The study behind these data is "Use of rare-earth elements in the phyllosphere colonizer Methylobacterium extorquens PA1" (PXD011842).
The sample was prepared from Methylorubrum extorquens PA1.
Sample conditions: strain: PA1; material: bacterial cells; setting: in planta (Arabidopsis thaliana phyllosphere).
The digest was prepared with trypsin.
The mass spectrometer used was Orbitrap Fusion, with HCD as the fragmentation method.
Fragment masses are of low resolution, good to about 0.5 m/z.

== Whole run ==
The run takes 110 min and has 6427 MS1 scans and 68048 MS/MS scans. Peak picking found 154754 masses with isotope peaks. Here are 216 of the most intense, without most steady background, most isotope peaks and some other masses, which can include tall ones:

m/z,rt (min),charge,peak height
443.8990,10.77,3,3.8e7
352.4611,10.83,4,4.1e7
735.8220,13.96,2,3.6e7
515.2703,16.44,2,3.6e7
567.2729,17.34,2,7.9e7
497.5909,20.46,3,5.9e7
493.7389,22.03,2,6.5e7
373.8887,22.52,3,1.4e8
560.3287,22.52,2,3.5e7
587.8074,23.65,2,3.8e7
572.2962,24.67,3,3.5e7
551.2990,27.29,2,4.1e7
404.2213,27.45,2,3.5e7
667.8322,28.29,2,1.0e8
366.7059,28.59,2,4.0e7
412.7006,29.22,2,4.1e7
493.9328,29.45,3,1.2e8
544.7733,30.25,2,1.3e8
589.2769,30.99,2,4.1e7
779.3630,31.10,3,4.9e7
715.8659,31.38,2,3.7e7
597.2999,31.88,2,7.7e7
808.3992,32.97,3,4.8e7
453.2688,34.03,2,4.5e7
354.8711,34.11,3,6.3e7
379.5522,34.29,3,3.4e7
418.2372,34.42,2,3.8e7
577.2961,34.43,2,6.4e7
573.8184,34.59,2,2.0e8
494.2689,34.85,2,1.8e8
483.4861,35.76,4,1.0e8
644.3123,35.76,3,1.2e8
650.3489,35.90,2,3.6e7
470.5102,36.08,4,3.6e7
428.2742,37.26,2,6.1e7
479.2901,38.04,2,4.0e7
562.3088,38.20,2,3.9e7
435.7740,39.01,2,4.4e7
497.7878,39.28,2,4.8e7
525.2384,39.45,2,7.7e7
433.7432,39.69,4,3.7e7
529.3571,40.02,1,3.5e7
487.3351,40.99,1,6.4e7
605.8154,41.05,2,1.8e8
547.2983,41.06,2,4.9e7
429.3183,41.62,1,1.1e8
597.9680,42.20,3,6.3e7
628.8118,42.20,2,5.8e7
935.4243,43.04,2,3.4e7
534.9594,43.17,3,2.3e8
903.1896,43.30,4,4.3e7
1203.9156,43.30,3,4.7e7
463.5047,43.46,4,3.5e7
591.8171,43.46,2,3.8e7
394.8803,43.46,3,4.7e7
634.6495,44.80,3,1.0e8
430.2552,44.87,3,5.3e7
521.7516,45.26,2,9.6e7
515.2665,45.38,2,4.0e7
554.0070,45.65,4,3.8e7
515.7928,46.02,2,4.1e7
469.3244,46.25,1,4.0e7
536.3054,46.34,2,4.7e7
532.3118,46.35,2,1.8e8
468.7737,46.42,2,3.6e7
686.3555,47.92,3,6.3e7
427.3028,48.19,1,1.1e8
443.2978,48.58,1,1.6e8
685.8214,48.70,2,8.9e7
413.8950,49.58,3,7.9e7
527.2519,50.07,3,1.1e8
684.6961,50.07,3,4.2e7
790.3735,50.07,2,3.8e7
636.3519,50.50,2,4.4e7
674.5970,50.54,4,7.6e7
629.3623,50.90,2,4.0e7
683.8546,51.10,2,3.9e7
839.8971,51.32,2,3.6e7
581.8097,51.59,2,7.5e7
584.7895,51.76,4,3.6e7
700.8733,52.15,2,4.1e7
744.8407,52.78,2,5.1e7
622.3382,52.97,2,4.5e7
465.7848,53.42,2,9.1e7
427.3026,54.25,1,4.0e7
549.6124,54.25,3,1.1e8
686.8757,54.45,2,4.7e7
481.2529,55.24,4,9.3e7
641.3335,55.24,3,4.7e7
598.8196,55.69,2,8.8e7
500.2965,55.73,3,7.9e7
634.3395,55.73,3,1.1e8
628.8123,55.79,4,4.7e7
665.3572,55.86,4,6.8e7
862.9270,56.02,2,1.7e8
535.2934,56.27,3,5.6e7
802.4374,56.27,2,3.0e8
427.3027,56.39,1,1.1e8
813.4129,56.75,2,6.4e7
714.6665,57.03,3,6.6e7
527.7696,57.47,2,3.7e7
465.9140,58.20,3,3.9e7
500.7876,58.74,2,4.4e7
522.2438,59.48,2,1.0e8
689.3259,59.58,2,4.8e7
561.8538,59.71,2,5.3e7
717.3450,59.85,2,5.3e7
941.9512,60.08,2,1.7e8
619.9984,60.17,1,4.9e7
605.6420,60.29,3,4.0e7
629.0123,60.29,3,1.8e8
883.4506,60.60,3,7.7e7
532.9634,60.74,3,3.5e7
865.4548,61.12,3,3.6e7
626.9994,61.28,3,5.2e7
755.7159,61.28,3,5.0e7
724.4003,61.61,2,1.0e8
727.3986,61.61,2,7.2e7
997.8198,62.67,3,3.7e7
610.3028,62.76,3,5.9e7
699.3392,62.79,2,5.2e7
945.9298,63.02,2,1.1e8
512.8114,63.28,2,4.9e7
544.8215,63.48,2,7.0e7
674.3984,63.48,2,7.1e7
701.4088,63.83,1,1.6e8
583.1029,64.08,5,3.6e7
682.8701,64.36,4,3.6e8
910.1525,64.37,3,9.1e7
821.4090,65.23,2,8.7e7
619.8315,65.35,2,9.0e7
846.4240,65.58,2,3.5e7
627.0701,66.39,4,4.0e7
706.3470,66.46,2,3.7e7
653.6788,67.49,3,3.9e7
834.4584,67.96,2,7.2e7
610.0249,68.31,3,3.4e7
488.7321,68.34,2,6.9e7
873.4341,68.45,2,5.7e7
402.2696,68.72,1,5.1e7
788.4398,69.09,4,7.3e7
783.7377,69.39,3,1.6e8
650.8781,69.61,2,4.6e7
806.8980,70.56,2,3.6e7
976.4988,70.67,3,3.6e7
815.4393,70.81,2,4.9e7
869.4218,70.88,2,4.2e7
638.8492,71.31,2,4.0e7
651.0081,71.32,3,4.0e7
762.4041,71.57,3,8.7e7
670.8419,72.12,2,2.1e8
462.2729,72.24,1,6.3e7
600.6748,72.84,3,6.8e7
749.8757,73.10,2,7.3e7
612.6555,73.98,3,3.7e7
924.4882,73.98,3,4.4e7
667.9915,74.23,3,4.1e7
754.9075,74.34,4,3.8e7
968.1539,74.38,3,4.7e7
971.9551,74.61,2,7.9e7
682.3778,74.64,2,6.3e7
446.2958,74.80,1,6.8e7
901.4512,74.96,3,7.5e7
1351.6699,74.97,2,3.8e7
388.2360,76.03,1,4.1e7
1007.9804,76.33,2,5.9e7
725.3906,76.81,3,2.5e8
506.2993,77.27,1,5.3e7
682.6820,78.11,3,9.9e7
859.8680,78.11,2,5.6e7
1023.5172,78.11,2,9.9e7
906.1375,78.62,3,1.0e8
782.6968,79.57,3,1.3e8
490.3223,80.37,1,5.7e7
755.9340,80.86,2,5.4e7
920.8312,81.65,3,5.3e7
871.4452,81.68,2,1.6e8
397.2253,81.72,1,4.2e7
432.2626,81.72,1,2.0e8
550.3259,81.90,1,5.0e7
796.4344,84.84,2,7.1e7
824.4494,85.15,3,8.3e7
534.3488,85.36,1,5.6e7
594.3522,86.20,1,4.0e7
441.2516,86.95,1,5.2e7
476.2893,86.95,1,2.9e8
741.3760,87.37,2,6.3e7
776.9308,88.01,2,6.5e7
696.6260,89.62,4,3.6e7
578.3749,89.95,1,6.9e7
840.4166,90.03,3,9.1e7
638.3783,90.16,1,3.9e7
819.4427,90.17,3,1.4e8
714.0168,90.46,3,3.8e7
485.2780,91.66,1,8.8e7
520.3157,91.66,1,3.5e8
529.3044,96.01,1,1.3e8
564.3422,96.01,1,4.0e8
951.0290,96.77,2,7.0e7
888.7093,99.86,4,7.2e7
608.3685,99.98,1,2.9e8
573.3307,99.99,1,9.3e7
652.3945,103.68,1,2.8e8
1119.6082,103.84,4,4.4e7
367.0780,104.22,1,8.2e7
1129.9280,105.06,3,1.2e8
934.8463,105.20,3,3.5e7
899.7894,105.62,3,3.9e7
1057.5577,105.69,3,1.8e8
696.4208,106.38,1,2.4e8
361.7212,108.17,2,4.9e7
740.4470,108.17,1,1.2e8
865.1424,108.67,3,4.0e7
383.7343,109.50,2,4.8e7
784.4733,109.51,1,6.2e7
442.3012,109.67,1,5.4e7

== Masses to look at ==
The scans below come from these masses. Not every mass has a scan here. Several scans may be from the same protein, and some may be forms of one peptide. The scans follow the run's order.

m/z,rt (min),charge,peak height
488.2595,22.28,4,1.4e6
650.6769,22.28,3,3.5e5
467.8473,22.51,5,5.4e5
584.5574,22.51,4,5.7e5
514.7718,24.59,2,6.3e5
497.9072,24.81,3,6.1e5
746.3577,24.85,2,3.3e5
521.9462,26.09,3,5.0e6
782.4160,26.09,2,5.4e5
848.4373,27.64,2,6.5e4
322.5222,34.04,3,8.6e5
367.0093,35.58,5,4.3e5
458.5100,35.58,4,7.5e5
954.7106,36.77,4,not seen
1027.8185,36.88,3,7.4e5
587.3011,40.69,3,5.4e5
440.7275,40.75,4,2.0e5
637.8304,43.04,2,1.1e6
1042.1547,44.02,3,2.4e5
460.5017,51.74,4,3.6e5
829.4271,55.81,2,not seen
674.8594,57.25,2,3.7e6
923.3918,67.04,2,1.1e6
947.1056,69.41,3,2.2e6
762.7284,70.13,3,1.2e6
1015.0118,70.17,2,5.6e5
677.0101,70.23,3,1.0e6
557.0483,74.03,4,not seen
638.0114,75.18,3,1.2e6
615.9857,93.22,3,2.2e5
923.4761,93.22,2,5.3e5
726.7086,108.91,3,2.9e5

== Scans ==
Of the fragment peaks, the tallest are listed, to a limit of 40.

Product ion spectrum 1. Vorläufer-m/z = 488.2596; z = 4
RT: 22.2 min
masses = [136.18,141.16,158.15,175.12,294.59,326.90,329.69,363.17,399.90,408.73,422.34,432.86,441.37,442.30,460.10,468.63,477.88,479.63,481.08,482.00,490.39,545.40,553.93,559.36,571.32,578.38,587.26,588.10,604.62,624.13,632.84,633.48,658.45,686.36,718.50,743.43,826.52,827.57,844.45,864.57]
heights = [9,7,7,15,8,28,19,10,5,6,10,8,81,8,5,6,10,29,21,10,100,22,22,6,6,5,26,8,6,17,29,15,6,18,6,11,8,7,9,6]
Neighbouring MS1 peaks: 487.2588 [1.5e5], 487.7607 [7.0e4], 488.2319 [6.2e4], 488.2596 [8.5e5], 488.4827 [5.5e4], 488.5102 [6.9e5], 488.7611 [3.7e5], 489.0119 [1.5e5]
What each peak is: 175.12: y1 +R, 571.32: y5, 441.37: y8(2+) +PGR, 326.90: y9(3+) +P, 553.93: y10(2+) +Q, 604.62: y11(2+) +T, 632.84: y12(2+) +G, 422.34: y12(3+), 587.26: b5, 686.36: b6 +V, 743.43: b7 +G, 844.45: b8 +T, 158.15: y1-NH3, 864.57: y8-NH3, 477.88: b9-H2O(2+), 559.36: a5, 658.45: a6, 588.10: b5 iso1
Peptide: TEREAVGTQPPGRPLGER (confidence 90%)
Protein: Uncharacterized protein (BK022_25330, A0A1S1P0F8, Methylorubrum extorquens)

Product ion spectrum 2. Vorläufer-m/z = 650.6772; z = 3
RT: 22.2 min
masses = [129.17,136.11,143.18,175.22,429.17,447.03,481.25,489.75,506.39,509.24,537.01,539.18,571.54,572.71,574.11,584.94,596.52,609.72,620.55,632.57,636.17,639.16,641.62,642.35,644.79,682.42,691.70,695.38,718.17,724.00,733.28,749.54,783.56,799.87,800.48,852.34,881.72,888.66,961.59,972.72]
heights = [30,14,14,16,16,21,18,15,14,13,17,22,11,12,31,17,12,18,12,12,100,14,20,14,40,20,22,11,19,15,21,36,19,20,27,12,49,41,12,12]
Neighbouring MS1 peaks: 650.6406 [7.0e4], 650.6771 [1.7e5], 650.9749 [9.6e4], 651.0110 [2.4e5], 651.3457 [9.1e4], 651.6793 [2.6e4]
What each peak is: 175.22: y1 +R, 571.54: y5, 881.72: y8 +PGR, 489.75: y9(2+) +P, 682.42: y13(2+), 718.17: y14(2+) +A, 574.11: y16(3+) +RE, 888.66: b17(2+), 644.79: p-H2O(3+)
Peptide: TEREAVGTQPPGRPLGER (confidence 90%)
Protein: Uncharacterized protein (BK022_25330, A0A1S1P0F8, Methylorubrum extorquens)

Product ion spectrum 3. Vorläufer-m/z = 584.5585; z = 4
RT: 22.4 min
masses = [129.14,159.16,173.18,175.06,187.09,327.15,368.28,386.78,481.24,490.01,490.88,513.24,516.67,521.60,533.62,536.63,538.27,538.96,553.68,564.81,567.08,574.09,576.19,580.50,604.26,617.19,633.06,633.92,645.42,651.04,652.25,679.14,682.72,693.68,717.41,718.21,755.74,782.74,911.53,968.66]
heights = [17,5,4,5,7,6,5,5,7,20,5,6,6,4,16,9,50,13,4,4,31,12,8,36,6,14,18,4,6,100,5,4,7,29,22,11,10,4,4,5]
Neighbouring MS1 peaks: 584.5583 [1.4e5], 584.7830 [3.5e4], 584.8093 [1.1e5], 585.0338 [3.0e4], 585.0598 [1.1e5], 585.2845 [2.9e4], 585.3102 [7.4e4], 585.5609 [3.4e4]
Compared with scan 2, this peptide measures about 385.20 Da heavier. Shared peaks include that scan's y1, y9(2+), y13(2+) and y16(3+).
What each peak is: 175.06: y1 +R, 490.01: y9(2+), 604.26: y11(2+) +TQ, 633.06: y12(2+) +G, 682.72: y13(2+) +V, 782.74: y15(2+) +EA, 574.09: y16(3+) +R, 617.19: y17(3+) +E, 651.04: y18(3+) +T, 693.68: y19(3+) +K, 717.41: y20(3+) +A, 755.74: y21(3+) +D, 187.09: b2 +AD, 386.78: b7(2+), 536.63: b10(2+) +EAV, 564.81: b11(2+) +G, 368.28: b4-H2O, 159.16: a2, 580.50: p-H2O(4+)
Peptide: ADAKTEREAVGTQPPGRPLGER (confidence 99%)
Protein: Uncharacterized protein (BK022_25330, A0A1S1P0F8, Methylorubrum extorquens)

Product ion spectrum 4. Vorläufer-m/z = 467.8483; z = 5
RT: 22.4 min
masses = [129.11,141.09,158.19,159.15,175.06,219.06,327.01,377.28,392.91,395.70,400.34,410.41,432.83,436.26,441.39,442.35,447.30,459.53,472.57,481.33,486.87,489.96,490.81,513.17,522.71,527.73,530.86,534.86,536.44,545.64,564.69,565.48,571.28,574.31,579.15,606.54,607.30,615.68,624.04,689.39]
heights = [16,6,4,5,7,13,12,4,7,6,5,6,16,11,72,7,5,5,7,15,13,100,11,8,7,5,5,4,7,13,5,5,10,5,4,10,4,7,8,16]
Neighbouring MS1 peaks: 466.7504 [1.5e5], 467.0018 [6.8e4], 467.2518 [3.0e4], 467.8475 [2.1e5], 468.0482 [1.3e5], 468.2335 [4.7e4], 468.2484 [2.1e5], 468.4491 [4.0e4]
Relative to scan 2, the neutral mass is about 385.20 Da heavier. Recurring here: scan 2's y1, y5 and y9(2+).
What each peak is: 175.06: y1 +R, 571.28: y5, 441.39: y8(2+) +PGR, 489.96: y9(2+) +P, 486.87: b9(2+), 624.04: y12-H2O(2+), 606.54: b12-H2O(2+)
Peptide: ADAKTEREAVGTQPPGRPLGER (confidence 90%)
Protein: Uncharacterized protein (BK022_25330, A0A1S1P0F8, Methylorubrum extorquens)

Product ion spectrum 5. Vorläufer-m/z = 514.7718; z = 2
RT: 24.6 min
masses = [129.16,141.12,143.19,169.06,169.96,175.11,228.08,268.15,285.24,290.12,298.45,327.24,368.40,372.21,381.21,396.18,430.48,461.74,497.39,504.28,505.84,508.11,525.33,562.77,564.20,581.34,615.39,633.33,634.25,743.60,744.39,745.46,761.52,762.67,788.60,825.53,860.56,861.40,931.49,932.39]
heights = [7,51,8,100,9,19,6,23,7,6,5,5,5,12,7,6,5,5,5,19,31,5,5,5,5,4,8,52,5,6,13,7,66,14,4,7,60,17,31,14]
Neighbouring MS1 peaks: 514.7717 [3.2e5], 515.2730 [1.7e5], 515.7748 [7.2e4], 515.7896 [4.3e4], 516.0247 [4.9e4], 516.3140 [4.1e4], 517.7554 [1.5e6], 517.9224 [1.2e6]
What each peak is: 175.11: y1 +R, 290.12: y2 +D, 504.28: y4 +TI, 633.33: y5 +E, 761.52: y6 +Q, 381.21: y6(2+), 860.56: y7 +V, 931.49: y8 +A, 169.06: b2 +PA, 268.15: b3 +V, 396.18: b4 +Q, 525.33: b5 +E, 615.39: y5-H2O, 744.39: y6-NH3, 372.21: y6-H2O(2+), 141.12: a2, 505.84: p-H2O(2+), 634.25: y5 iso1, 745.46: y6-NH3 iso1, 762.67: y6 iso1, 861.40: y7 iso1, 932.39: y8 iso1
Peptide: PAVQETIDR (confidence 99%)
Protein: Fe-S cluster assembly protein SufB (sufB, A0AAX3WCG5, Methylorubrum extorquens)

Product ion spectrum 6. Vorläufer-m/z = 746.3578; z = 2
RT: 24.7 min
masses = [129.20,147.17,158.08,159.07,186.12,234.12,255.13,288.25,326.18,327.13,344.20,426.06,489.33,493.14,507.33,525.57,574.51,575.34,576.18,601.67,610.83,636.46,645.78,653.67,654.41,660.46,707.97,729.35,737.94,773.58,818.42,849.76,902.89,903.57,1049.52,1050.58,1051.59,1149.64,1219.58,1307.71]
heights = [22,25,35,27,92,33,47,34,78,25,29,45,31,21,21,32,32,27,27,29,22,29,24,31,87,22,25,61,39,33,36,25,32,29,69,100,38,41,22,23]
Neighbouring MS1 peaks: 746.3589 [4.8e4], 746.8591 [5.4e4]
What each peak is: 147.17: y1 +K, 234.12: y2 +S, 507.33: y5 +ATT, 636.46: y6 +E, 773.58: y7 +H, 1049.52: y9 +FE, 525.57: y9(2+), 1219.58: y11 +AV, 653.67: y12(2+) +S, 186.12: b2 +NA, 344.20: b4 +SA, 129.20: y1-H2O, 255.13: b3-H2O, 326.18: b4-H2O, 158.08: a2
Peptide: NASAVFEHEATTSK (confidence 99%)
Protein: Fe-S cluster assembly protein SufB (sufB, A0AAX3WCG5, Methylorubrum extorquens)

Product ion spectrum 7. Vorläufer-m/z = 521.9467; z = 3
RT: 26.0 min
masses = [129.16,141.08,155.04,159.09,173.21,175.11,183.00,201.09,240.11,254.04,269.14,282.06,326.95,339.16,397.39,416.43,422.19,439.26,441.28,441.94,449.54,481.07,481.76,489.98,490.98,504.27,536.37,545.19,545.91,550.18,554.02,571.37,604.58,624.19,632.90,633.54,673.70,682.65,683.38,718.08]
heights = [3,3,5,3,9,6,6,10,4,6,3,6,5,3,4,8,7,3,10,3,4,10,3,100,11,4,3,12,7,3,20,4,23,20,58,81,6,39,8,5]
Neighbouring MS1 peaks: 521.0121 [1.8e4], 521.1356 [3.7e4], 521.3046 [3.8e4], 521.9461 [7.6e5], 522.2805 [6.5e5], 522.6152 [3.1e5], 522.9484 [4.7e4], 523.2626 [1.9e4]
Compared with scan 1, the neutral mass is about 386.19 Da lighter. The peaks in common include scan 1's y1, y5, y8(2+), y10(2+), y11(2+) and y12(2+). Moved by the same mass: that scan's b5 to 201.09 (b2 here).
What each peak is: 175.11: y1 +R, 571.37: y5, 441.28: y8(2+) +PGR, 489.98: y9(2+) +P, 554.02: y10(2+) +Q, 604.58: y11(2+) +T, 632.90: y12(2+) +G, 682.65: y13(2+) +V, 718.08: y14(2+) +A, 201.09: b2 +EA, 683.38: b7, 545.91: b11(2+), 416.43: y12-H2O(3+), 183.00: b2-H2O, 282.06: b3-H2O, 339.16: b4-H2O, 173.21: a2, 624.19: y12-H2O(2+) or y12-NH3(2+)
Peptide: EAVGTQPPGRPLGER (confidence 99%)
Protein: Uncharacterized protein (BK022_25330, A0A1S1P0F8, Methylorubrum extorquens)

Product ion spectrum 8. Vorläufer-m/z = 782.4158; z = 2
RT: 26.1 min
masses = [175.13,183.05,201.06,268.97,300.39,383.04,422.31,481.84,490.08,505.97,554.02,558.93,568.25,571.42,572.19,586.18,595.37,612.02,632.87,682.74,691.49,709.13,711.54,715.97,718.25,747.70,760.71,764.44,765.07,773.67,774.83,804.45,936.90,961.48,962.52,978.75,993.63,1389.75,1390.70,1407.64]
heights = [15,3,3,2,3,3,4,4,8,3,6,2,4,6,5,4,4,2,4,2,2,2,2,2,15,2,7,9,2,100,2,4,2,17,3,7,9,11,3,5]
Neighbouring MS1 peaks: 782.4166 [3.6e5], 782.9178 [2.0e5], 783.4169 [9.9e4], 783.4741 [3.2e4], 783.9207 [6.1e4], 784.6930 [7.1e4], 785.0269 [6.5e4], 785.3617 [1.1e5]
Same neutral mass as scan 7, at another charge and at about the same time. Shared peaks include that scan's b2, y1, y5, y9(2+), y10(2+), y12(2+), y13(2+) and y14(2+).
What each peak is: 175.13: y1 +R, 571.42: y5, 978.75: y9, 490.08: y9(2+), 554.02: y10(2+) +Q, 632.87: y12(2+) +GT, 682.74: y13(2+) +V, 718.25: y14(2+) +A, 201.06: b2 +EA, 300.39: b3 +V, 586.18: b6 +GTQ, 993.63: b10, 1389.75: b14, 961.48: y9-NH3, 183.05: b2-H2O, 568.25: b6-H2O, 773.67: p-H2O(2+), 962.52: y9-NH3 iso1, 1390.70: b14 iso1
Peptide: EAVGTQPPGRPLGER (confidence 99%)
Protein: Uncharacterized protein (BK022_25330, A0A1S1P0F8, Methylorubrum extorquens)

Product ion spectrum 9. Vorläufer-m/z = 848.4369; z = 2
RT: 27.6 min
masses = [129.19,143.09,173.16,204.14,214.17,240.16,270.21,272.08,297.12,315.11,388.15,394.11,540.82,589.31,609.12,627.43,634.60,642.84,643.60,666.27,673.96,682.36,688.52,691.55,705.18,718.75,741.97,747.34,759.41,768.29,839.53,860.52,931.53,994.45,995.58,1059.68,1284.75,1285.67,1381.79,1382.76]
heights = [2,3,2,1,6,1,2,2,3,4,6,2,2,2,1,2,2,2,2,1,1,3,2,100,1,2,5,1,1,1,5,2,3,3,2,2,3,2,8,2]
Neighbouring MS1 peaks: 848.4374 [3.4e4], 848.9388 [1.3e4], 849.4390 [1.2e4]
What each peak is: 204.14: y2 +GK, 388.15: y4 +PS, 589.31: y6 +SN, 759.41: y8 +AV, 860.52: y9 +T, 931.53: y10 +A, 1284.75: y13 +PQQ, 1381.79: y14 +P, 691.55: y14(2+), 741.97: y15(2+) +T, 143.09: b2 +AA, 214.17: b3 +A, 315.11: b4 +T, 129.19: y1-H2O, 682.36: y14-H2O(2+), 297.12: b4-H2O, 394.11: b5-H2O, 839.53: p-H2O(2+), 1285.67: y13 iso1, 1382.76: y14 iso1
Peptide: AAATPPQQATAVSNPSGK (confidence 99%)
Protein: Uncharacterized protein (KEC54_01875, A0AAX3WFX1, Methylorubrum extorquens)

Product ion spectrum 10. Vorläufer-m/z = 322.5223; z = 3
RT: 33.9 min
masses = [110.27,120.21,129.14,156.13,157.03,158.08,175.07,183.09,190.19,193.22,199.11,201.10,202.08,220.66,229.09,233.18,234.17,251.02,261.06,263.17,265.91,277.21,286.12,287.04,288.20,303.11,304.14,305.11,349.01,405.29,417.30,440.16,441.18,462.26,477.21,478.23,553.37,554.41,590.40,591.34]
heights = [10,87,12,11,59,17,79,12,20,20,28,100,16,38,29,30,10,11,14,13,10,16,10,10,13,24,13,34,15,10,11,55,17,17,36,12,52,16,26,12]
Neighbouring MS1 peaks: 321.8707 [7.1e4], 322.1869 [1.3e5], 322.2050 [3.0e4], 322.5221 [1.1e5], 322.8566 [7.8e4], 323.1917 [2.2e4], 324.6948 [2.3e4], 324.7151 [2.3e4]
What each peak is: 175.07: y1 +R, 303.11: y2 +Q, 440.16: y3 +H, 220.66: y3(2+), 553.37: y4 +L, 277.21: y4(2+), 286.12: y2-NH3, 157.03: a2 or y1-H2O, 441.18: y3 iso1, 554.41: y4 iso1
Peptide: ALDILHQR (confidence 98%)
Protein: Response regulator (BK022_16860, A0A1S1P3W7, Methylorubrum extorquens)

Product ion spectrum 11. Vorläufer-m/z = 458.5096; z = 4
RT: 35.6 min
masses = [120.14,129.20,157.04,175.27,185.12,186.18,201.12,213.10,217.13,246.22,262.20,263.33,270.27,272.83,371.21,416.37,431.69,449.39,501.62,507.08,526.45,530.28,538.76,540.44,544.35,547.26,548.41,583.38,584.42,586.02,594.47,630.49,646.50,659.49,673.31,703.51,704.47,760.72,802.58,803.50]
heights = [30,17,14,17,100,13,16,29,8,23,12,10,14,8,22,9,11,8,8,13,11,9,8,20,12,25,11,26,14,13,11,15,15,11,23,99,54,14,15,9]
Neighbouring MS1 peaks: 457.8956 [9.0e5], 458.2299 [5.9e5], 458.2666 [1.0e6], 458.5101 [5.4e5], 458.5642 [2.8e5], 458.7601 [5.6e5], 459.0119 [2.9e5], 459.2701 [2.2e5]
What each peak is: 175.27: y1 +R, 416.37: y3 +LK, 544.35: y4 +Q, 272.83: y4(2+), 659.49: y5 +D, 646.50: y11(2+), 703.51: y12(2+) +D, 760.72: y13(2+) +L, 213.10: b2 +LV, 540.44: b5 +VLD, 530.28: b10(2+), 526.45: y4-H2O, 185.12: a2
Peptide: LVVLDHHASSIDQLKR (confidence 99%)
Protein: Dimethylmenaquinone methyltransferase (TK0001_1870, A0A2N9AMF5, Methylorubrum extorquens)

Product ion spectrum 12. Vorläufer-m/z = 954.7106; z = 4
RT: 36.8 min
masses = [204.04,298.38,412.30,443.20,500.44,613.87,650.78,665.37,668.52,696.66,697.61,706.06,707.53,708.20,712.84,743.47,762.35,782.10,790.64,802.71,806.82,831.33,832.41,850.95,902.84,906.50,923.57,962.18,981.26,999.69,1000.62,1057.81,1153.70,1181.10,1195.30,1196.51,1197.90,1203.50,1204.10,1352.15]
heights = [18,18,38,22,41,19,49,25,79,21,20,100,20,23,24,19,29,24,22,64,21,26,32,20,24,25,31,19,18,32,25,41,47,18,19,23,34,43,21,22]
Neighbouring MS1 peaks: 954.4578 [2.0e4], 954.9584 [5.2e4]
What each peak is: none made
Peptide: none found

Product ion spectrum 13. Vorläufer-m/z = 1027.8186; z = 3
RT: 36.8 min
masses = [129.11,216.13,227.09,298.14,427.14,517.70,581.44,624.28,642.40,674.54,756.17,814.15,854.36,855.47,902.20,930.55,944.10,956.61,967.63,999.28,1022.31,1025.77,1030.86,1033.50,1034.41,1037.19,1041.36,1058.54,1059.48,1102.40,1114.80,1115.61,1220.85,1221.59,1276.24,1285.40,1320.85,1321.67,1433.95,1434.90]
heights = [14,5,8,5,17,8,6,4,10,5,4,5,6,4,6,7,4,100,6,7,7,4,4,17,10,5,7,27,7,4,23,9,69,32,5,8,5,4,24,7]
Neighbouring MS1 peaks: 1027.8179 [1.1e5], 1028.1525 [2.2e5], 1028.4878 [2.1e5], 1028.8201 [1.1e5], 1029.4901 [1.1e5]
What each peak is: 227.09: y3(2+) +YDR, 1033.50: y10, 517.70: y10(2+), 581.44: y11(2+) +K, 674.54: y13(2+) +GE, 902.20: y18(2+), 930.55: y19(2+) +G, 1114.80: y23(2+), 1220.85: y25(2+) +PD, 814.15: y25(3+), 1285.40: y26(2+) +E, 1320.85: y27(2+) +A, 1433.95: y29(2+) +PE, 956.61: y29(3+), 216.13: b2 +SK, 642.40: b6, 854.36: b8 +PD, 967.63: b9 +L, 1102.40: b23(2+), 1276.24: y26-H2O(2+), 624.28: b6-H2O, 855.47: b8 iso1, 1034.41: y10 iso1
Peptide: SKPEAEPDLGPTGPASAEGEKPGPQSGGYDR (confidence 90%)
Protein: Uncharacterized protein (BK022_25330, A0A1S1P0F8, Methylorubrum extorquens)

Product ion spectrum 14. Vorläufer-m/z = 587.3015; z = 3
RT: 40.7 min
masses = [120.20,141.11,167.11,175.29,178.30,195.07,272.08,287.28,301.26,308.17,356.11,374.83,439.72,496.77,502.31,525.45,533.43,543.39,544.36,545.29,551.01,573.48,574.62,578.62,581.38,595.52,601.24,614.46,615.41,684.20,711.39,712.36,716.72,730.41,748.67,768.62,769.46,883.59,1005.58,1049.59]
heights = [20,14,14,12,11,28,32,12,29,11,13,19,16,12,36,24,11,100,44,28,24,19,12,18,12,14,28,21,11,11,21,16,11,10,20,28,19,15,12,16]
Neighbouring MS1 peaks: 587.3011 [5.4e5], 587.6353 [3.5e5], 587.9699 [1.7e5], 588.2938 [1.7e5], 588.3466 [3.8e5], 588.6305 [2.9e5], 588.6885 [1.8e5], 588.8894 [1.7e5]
What each peak is: 175.29: y1 +R, 543.39: y5, 272.08: y5(2+), 614.46: y6 +A, 711.39: y7 +P, 768.62: y8 +G, 883.59: y9 +D, 195.07: b2 +GH, 308.17: b3 +L, 502.31: b5 +GH, 601.24: b6 +V, 301.26: b6(2+), 374.83: b7(2+) +F, 496.77: b9(2+) +ED, 1049.59: b10 +G, 730.41: b7-H2O, 167.11: a2, 525.45: b10(2+) or y5-H2O, 581.38: p-H2O(3+), 120.20: F immonium, 544.36: y5 iso1, 615.41: y6 iso1
Peptide: GHLGHVFEDGPAPTGLR (confidence 99%)
Protein: peptide-methionine (R)-S-oxide reductase (Mchl_0833, B7L0M8, Methylorubrum extorquens)

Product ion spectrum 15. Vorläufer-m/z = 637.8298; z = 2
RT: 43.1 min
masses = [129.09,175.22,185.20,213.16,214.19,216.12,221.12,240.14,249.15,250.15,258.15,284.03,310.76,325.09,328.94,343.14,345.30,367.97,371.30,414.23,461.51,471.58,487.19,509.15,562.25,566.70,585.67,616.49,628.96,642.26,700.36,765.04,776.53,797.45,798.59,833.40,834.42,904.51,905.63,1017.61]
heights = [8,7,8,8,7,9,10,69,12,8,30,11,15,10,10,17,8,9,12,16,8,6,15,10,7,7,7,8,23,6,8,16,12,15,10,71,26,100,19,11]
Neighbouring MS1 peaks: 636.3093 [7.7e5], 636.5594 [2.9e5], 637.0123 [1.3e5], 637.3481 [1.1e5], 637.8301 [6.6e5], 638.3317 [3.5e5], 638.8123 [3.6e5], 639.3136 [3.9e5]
What each peak is: 175.22: y1 +R, 345.30: y3 +VA, 616.49: y6 +EAA, 776.53: y7 +C(cam), 833.40: y8 +G, 904.51: y9 +A, 1017.61: y10 +I, 258.15: b3 +GSL, 371.30: b4 +I, 240.14: b3-H2O, 414.23: a5, 628.96: p-H2O(2+), 834.42: y8 iso1, 905.63: y9 iso1
Peptide: GSLIAGC(cam)EAAVAR (confidence 99%)
Protein: Uncharacterized protein (BK022_22195, A0A1S1NWC4, Methylorubrum extorquens)

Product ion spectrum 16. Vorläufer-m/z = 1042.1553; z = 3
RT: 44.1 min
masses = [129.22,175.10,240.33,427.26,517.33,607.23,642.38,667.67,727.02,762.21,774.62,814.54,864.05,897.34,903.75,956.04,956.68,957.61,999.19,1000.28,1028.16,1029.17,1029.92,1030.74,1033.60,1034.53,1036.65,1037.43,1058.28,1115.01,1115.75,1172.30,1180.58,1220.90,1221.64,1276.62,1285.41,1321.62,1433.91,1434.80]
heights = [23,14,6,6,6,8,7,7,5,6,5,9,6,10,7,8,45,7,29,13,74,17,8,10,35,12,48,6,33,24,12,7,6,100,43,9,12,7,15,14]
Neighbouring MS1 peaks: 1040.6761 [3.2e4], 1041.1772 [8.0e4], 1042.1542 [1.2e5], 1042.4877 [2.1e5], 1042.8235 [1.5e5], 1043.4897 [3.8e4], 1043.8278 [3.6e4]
What each peak is: none made
Peptide: unidentified

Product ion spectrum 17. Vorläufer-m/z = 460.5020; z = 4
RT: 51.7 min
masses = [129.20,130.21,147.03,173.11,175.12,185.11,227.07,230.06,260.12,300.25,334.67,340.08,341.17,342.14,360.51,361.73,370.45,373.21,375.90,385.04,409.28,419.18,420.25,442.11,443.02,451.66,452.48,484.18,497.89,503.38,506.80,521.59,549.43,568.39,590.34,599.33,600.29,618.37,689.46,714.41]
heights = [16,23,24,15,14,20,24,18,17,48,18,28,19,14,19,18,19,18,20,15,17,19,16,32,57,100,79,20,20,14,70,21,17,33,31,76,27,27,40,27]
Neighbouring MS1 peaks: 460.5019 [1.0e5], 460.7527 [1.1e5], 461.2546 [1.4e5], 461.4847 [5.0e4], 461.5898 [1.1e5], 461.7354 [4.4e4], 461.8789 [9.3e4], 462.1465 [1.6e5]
What each peak is: 147.03: y1 +K, 260.12: y2 +L, 373.21: y3 +I, 599.33: y5 +PE, 300.25: y5(2+), 714.41: y6 +D, 568.39: b5, 385.04: b7(2+) +SL, 442.11: b8(2+) +D, 506.80: b9(2+) +E, 497.89: b9-H2O(2+), 129.20: a1 or y1-H2O, 600.29: y5 iso1
Peptide: RKGPESLDEIDPEILK (confidence 99%)
Protein: Fe-S cluster assembly protein SufB (sufB, A0AAX3WCG5, Methylorubrum extorquens)

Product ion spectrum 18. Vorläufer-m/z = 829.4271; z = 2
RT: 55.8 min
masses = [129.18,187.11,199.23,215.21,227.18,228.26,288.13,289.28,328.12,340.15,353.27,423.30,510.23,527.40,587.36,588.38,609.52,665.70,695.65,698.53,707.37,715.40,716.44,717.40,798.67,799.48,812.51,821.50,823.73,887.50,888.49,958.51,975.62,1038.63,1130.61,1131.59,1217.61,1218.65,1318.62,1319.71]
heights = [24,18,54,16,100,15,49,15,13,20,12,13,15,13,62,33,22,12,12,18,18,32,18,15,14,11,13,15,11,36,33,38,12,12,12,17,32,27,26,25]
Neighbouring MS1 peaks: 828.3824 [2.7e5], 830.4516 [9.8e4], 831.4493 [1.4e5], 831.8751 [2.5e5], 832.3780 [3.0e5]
What each peak is: 288.13: y2 +LR, 587.36: y5 +PSD, 715.40: y6 +Q, 887.50: y8 +GD, 958.51: y9 +A, 1130.61: y11 +GD, 1217.61: y12 +S, 609.52: y12(2+), 1318.62: y13 +T, 227.18: b2 +LL, 340.15: b3 +L, 812.51: y7-H2O, 707.37: y14-H2O(2+), 423.30: b4-H2O, 510.23: b5-H2O, 199.23: a2, 716.44: y6 iso1, 1218.65: y12 iso1, 1319.71: y13 iso1
Peptide: LLLTSGDAGDQPSDLR (confidence 99%)
Protein: Response regulator (BK022_16860, A0A1S1P3W7, Methylorubrum extorquens)

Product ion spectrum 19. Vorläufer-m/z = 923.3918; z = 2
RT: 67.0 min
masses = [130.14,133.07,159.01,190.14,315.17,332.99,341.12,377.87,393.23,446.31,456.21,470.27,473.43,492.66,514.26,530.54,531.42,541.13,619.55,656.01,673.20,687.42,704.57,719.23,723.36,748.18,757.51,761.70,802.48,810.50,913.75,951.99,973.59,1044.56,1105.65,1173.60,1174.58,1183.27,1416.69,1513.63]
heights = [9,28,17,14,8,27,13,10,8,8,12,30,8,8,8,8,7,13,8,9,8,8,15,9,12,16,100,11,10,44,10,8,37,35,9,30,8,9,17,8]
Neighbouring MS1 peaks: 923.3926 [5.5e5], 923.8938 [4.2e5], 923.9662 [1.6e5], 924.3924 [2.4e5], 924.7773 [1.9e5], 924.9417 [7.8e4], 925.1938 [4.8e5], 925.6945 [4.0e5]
What each peak is: 446.31: y4, 723.36: y6 +YN, 810.50: y7 +S, 973.59: y8 +Y, 1044.56: y9 +A, 1173.60: y10 +E, 1416.69: y12 +GW, 1513.63: y13 +P, 757.51: y13(2+), 332.99: b3 +DGC(cam), 673.20: b6 +PGW, 802.48: b7 +E, 130.14: y1-NH3, 315.17: b3-H2O, 1105.65: b10-H2O, 159.01: W immonium, 1174.58: y10 iso1
Peptide: DGC(cam)PGWEAYSYNDAIK (confidence 99%)
Protein: Uncharacterized protein (KEC54_26575, A0A2N9AIS0, Methylorubrum extorquens)

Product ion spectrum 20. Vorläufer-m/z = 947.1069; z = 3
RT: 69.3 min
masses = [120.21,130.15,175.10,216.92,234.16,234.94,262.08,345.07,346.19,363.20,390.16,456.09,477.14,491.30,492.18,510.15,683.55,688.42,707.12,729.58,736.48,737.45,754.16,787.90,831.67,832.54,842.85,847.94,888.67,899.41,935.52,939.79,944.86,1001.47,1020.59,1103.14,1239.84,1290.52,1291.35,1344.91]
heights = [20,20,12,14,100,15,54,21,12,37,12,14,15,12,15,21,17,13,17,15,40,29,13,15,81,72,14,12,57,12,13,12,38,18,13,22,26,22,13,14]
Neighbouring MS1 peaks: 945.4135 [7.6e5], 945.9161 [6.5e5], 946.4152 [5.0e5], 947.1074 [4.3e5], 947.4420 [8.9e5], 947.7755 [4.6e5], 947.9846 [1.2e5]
What each peak is: 234.16: y2 +SK, 736.48: y6, 831.67: y15(2+), 944.86: y17(2+) +LI, 1001.47: y18(2+) +L, 262.08: b2 +NF, 477.14: b4 +TN, 130.15: y1-NH3, 935.52: y17-H2O(2+), 345.07: b3-H2O or y3-H2O, 363.20: y3 or b3, 120.21: F immonium
Peptide: NFTNC(cam)DSLLIGDQC(cam)GAHTVPYIESK (confidence 90%)
Protein: Fe-S cluster assembly protein SufB (sufB, A0AAX3WCG5, Methylorubrum extorquens)

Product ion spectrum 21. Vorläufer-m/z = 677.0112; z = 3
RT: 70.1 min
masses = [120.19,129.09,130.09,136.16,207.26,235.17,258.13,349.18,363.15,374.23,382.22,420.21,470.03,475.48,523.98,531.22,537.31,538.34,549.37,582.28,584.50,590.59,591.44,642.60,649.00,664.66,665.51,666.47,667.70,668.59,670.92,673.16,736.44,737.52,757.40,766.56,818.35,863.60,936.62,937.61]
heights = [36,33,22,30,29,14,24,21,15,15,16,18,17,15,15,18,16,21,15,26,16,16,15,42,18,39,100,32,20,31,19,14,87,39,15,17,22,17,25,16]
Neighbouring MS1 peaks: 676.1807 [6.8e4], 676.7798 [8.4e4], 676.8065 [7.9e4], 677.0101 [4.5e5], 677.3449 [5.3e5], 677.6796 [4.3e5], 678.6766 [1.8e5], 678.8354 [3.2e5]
What each peak is: 374.23: y3 +VQK, 537.31: y4 +Y, 665.51: y6 +GA, 736.44: y7 +A, 936.62: y9 +SI, 235.17: b2 +AY, 349.18: b3 +N, 420.21: b4 +A, 818.35: b8, 129.09: y1-H2O, 258.13: y2-NH3, 523.98: y10-H2O(2+), 531.22: b5-NH3, 538.34: b10-H2O(2+), 120.19: F immonium, 136.16: Y immonium, 666.47: y6 iso1, 737.52: y7 iso1, 937.61: y9 iso1
Peptide: AYNAQAQAFQSIAGAYVQK (confidence 99%)
Protein: Uncharacterized protein (KEC54_26575, A0A2N9AIS0, Methylorubrum extorquens)

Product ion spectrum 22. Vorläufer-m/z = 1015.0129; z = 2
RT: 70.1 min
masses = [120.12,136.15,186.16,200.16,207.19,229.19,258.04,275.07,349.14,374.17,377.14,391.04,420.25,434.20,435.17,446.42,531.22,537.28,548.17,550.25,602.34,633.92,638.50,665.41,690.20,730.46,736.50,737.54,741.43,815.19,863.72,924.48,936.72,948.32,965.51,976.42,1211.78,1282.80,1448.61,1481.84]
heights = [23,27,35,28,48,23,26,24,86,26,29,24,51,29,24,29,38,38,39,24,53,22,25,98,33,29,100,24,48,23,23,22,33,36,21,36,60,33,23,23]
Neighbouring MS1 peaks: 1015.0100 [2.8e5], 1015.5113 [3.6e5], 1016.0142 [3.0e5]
The same neutral mass as scan 21, in a different charge state and at about the same time. Recurring here: scan 21's b3, b4, y3, y4, y6, y7 and y9.
What each peak is: 275.07: y2 +QK, 374.17: y3 +V, 537.28: y4 +Y, 665.41: y6 +GA, 736.50: y7 +A, 936.72: y9 +SI, 1211.78: y11 +FQ, 1282.80: y12 +A, 1481.84: y14 +AQ, 741.43: y14(2+), 349.14: b3 +AYN, 420.25: b4 +A, 548.17: b5 +Q, 965.51: b9, 531.22: b5-NH3, 602.34: b6-NH3, 730.46: b7-NH3, 207.19: a2, 120.12: F immonium, 136.15: Y immonium, 737.54: y7 iso1
Peptide: AYNAQAQAFQSIAGAYVQK (confidence 99%)
Protein: Uncharacterized protein (KEC54_26575, A0A2N9AIS0, Methylorubrum extorquens)

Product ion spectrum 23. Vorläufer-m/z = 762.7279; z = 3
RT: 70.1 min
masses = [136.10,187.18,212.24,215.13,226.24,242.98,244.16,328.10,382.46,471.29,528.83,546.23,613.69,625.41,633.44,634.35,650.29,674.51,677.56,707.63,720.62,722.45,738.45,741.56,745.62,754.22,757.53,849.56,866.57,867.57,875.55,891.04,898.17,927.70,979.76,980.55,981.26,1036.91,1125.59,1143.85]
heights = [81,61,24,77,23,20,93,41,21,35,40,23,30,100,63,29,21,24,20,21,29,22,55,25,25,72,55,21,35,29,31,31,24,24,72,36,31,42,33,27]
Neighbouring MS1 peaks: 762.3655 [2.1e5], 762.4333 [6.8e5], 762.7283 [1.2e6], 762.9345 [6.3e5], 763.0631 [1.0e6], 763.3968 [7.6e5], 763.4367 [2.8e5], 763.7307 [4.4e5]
What each peak is: 244.16: y2 +PK, 633.44: y6, 875.55: y8 +LE, 1125.59: y10 +SY, 979.76: y18(2+), 1036.91: y19(2+) +I, 215.13: b2 +TL, 328.10: b3 +I, 226.24: y2-H2O, 187.18: a2, 136.10: Y immonium, 634.35: y6 iso1
Peptide: TLIIADKGSYVSYLEGC(cam)TAPK (confidence 90%)
Protein: Fe-S cluster assembly protein SufB (sufB, A0AAX3WCG5, Methylorubrum extorquens)

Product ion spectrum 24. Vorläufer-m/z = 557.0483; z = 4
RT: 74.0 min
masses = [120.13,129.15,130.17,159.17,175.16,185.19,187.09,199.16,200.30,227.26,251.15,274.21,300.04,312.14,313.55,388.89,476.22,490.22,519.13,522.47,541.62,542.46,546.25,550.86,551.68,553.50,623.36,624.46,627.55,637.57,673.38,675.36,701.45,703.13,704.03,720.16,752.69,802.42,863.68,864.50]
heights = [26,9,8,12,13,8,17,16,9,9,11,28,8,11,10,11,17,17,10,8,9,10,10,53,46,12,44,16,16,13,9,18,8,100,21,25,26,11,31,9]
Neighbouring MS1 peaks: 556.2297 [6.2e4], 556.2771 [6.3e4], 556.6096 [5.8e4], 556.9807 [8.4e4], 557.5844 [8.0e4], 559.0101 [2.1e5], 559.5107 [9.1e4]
What each peak is: 175.16: y1 +R, 274.21: y2 +V, 476.22: y4 +SD, 623.36: y5 +F, 312.14: y5(2+), 185.19: b2 +AL, 300.04: b3 +D, 703.13: b13(2+), 752.69: b14(2+) +V, 802.42: b15(2+) +V, 120.13: F immonium, 624.46: y5 iso1
Peptide: ALDILHQRGDGIDVVFSDVR (confidence 99%)
Protein: Response regulator (BK022_16860, A0A1S1P3W7, Methylorubrum extorquens)

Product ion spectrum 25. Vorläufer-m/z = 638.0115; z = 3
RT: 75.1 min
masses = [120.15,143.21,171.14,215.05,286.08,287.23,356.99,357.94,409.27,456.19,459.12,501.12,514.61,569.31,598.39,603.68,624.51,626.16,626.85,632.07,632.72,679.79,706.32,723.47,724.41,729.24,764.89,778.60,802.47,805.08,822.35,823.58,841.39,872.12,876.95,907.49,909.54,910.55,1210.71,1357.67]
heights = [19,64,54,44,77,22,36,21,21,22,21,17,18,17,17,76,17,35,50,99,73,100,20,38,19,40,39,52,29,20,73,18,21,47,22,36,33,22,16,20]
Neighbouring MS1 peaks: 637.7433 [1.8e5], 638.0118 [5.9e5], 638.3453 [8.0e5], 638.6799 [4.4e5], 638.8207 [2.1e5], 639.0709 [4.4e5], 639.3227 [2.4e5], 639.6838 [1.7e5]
What each peak is: 723.47: y6, 909.54: y8 +SV, 1210.71: y11 +DSV, 1357.67: y12 +F, 679.79: y12(2+), 729.24: y13(2+) +V, 764.89: y14(2+) +A, 171.14: b2 +VA, 456.19: b5 +VDA, 409.27: b8(2+) +VFD, 706.32: y6-NH3, 143.21: a2, 822.35: y15(2+) or y7, 632.07: p-H2O(3+), 120.15: F immonium, 724.41: y6 iso1, 910.55: y8 iso1
Peptide: VAVDAVFDSVSVATTFRK (confidence 90%)
Protein: Fe-S cluster assembly protein SufB (sufB, A0AAX3WCG5, Methylorubrum extorquens)

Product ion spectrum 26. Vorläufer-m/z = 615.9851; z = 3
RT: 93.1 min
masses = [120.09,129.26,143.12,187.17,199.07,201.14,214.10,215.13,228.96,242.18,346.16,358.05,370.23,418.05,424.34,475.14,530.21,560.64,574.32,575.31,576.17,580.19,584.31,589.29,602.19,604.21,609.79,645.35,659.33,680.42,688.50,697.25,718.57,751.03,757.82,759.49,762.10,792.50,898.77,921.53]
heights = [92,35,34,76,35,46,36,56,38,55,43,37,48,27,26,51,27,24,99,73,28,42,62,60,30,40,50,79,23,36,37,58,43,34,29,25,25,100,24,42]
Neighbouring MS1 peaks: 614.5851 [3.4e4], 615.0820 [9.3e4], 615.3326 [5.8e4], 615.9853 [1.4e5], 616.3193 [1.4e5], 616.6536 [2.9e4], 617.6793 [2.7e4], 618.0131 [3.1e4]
What each peak is: 346.16: y3 +AQK, 475.14: y4 +E, 574.32: y5 +V, 645.35: y6 +A, 792.50: y7 +F, 921.53: y8 +E, 215.13: b2 +DV, 584.31: b5 +LQQ, 697.25: b6 +L, 751.03: b13(2+), 187.17: a2, 120.09: F immonium
Peptide: DVLQQLPMEFAVEAQK (confidence 99%)
Protein: Fe-S cluster assembly protein SufB (sufB, A0AAX3WCG5, Methylorubrum extorquens)

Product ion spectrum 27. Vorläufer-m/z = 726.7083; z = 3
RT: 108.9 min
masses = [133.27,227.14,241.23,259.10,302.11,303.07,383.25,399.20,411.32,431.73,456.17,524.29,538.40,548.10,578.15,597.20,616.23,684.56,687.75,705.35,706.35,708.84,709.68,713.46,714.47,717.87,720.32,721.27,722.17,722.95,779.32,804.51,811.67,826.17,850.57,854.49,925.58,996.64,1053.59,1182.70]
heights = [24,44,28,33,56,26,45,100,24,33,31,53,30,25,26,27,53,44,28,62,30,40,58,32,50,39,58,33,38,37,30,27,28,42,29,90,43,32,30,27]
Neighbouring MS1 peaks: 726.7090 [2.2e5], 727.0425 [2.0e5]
What each peak is: 302.11: y3 +PEG, 399.20: y4 +P, 854.49: y8, 925.58: y9 +A, 996.64: y10 +A, 411.32: b4, 524.29: b5 +L, 811.67: b7 +TW, 1053.59: b9 +LE, 1182.70: b10 +E, 826.17: b15(2+), 779.32: y7-H2O, 684.56: y13(2+) or y6
Peptide: APEILTWLEEAAGLREPPEG (confidence 99%)
Protein: Response regulator (BK022_16860, A0A1S1P3W7, Methylorubrum extorquens)

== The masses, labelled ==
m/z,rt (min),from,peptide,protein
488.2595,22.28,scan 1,TEREAVGTQPPGRPLGER,Uncharacterized protein (A0A1S1P0F8)
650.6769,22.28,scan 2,TEREAVGTQPPGRPLGER,Uncharacterized protein (A0A1S1P0F8)
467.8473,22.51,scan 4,ADAKTEREAVGTQPPGRPLGER,Uncharacterized protein (A0A1S1P0F8)
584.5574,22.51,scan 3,ADAKTEREAVGTQPPGRPLGER,Uncharacterized protein (A0A1S1P0F8)
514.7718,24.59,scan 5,PAVQETIDR,sufB
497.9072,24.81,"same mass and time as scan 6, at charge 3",NASAVFEHEATTSK,sufB
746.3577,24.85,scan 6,NASAVFEHEATTSK,sufB
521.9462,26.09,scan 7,EAVGTQPPGRPLGER,Uncharacterized protein (A0A1S1P0F8)
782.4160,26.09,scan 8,EAVGTQPPGRPLGER,Uncharacterized protein (A0A1S1P0F8)
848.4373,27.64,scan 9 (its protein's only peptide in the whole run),AAATPPQQATAVSNPSGK,Uncharacterized protein (A0AAX3WFX1) (rests on one peptide)
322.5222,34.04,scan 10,ALDILHQR,Response regulator (A0A1S1P3W7)
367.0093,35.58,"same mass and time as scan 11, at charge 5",LVVLDHHASSIDQLKR,Dimethylmenaquinone methyltransferase (A0A2N9AMF5)
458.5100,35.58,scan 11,LVVLDHHASSIDQLKR,Dimethylmenaquinone methyltransferase (A0A2N9AMF5)
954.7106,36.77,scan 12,no label,-
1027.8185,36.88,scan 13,SKPEAEPDLGPTGPASAEGEKPGPQSGGYDR,Uncharacterized protein (A0A1S1P0F8)
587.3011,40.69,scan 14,GHLGHVFEDGPAPTGLR,peptide-methionine (R)-S-oxide reductase (B7L0M8)
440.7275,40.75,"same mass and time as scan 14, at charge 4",GHLGHVFEDGPAPTGLR,peptide-methionine (R)-S-oxide reductase (B7L0M8)
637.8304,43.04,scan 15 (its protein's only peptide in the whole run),GSLIAGC(cam)EAAVAR,Uncharacterized protein (A0A1S1NWC4) (rests on one peptide)
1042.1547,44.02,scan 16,no label,-
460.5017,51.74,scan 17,RKGPESLDEIDPEILK,sufB
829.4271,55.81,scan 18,LLLTSGDAGDQPSDLR,Response regulator (A0A1S1P3W7)
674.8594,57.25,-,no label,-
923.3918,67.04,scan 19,DGC(cam)PGWEAYSYNDAIK,Uncharacterized protein (A0A2N9AIS0)
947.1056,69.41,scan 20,NFTNC(cam)DSLLIGDQC(cam)GAHTVPYIESK,sufB
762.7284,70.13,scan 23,TLIIADKGSYVSYLEGC(cam)TAPK,sufB
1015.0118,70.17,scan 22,AYNAQAQAFQSIAGAYVQK,Uncharacterized protein (A0A2N9AIS0)
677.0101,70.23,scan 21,AYNAQAQAFQSIAGAYVQK,Uncharacterized protein (A0A2N9AIS0)
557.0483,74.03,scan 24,ALDILHQRGDGIDVVFSDVR,Response regulator (A0A1S1P3W7)
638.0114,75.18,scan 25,VAVDAVFDSVSVATTFRK,sufB
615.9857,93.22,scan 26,DVLQQLPMEFAVEAQK,sufB
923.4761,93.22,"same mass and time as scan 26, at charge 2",DVLQQLPMEFAVEAQK,sufB
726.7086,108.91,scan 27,APEILTWLEEAAGLREPPEG,Response regulator (A0A1S1P3W7)

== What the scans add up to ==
- Scans 1, 2, 3, 4, 7, 8 and 13: 4 peptides of Uncharacterized protein (BK022_25330, A0A1S1P0F8, Methylorubrum extorquens). These scans cover residues 2-54 of its 71 residues.
- Scans 5, 6, 17, 20, 23, 25 and 26: 7 peptides of Fe-S cluster assembly protein SufB (sufB, A0AAX3WCG5, Methylorubrum extorquens). These scans cover residues 2-10, 94-109, 133-150, 231-251, 395-433 and 463-478 of its 489 residues.
- Scans 10, 18, 24 and 27: 4 peptides of Response regulator (BK022_16860, A0A1S1P3W7, Methylorubrum extorquens). These scans cover residues 46-65, 88-103 and 115-134 of its 134 residues.
- Scans 19, 21 and 22: 2 peptides of Uncharacterized protein (KEC54_26575, A0A2N9AIS0, Methylorubrum extorquens). These scans cover residues 51-85 of its 106 residues.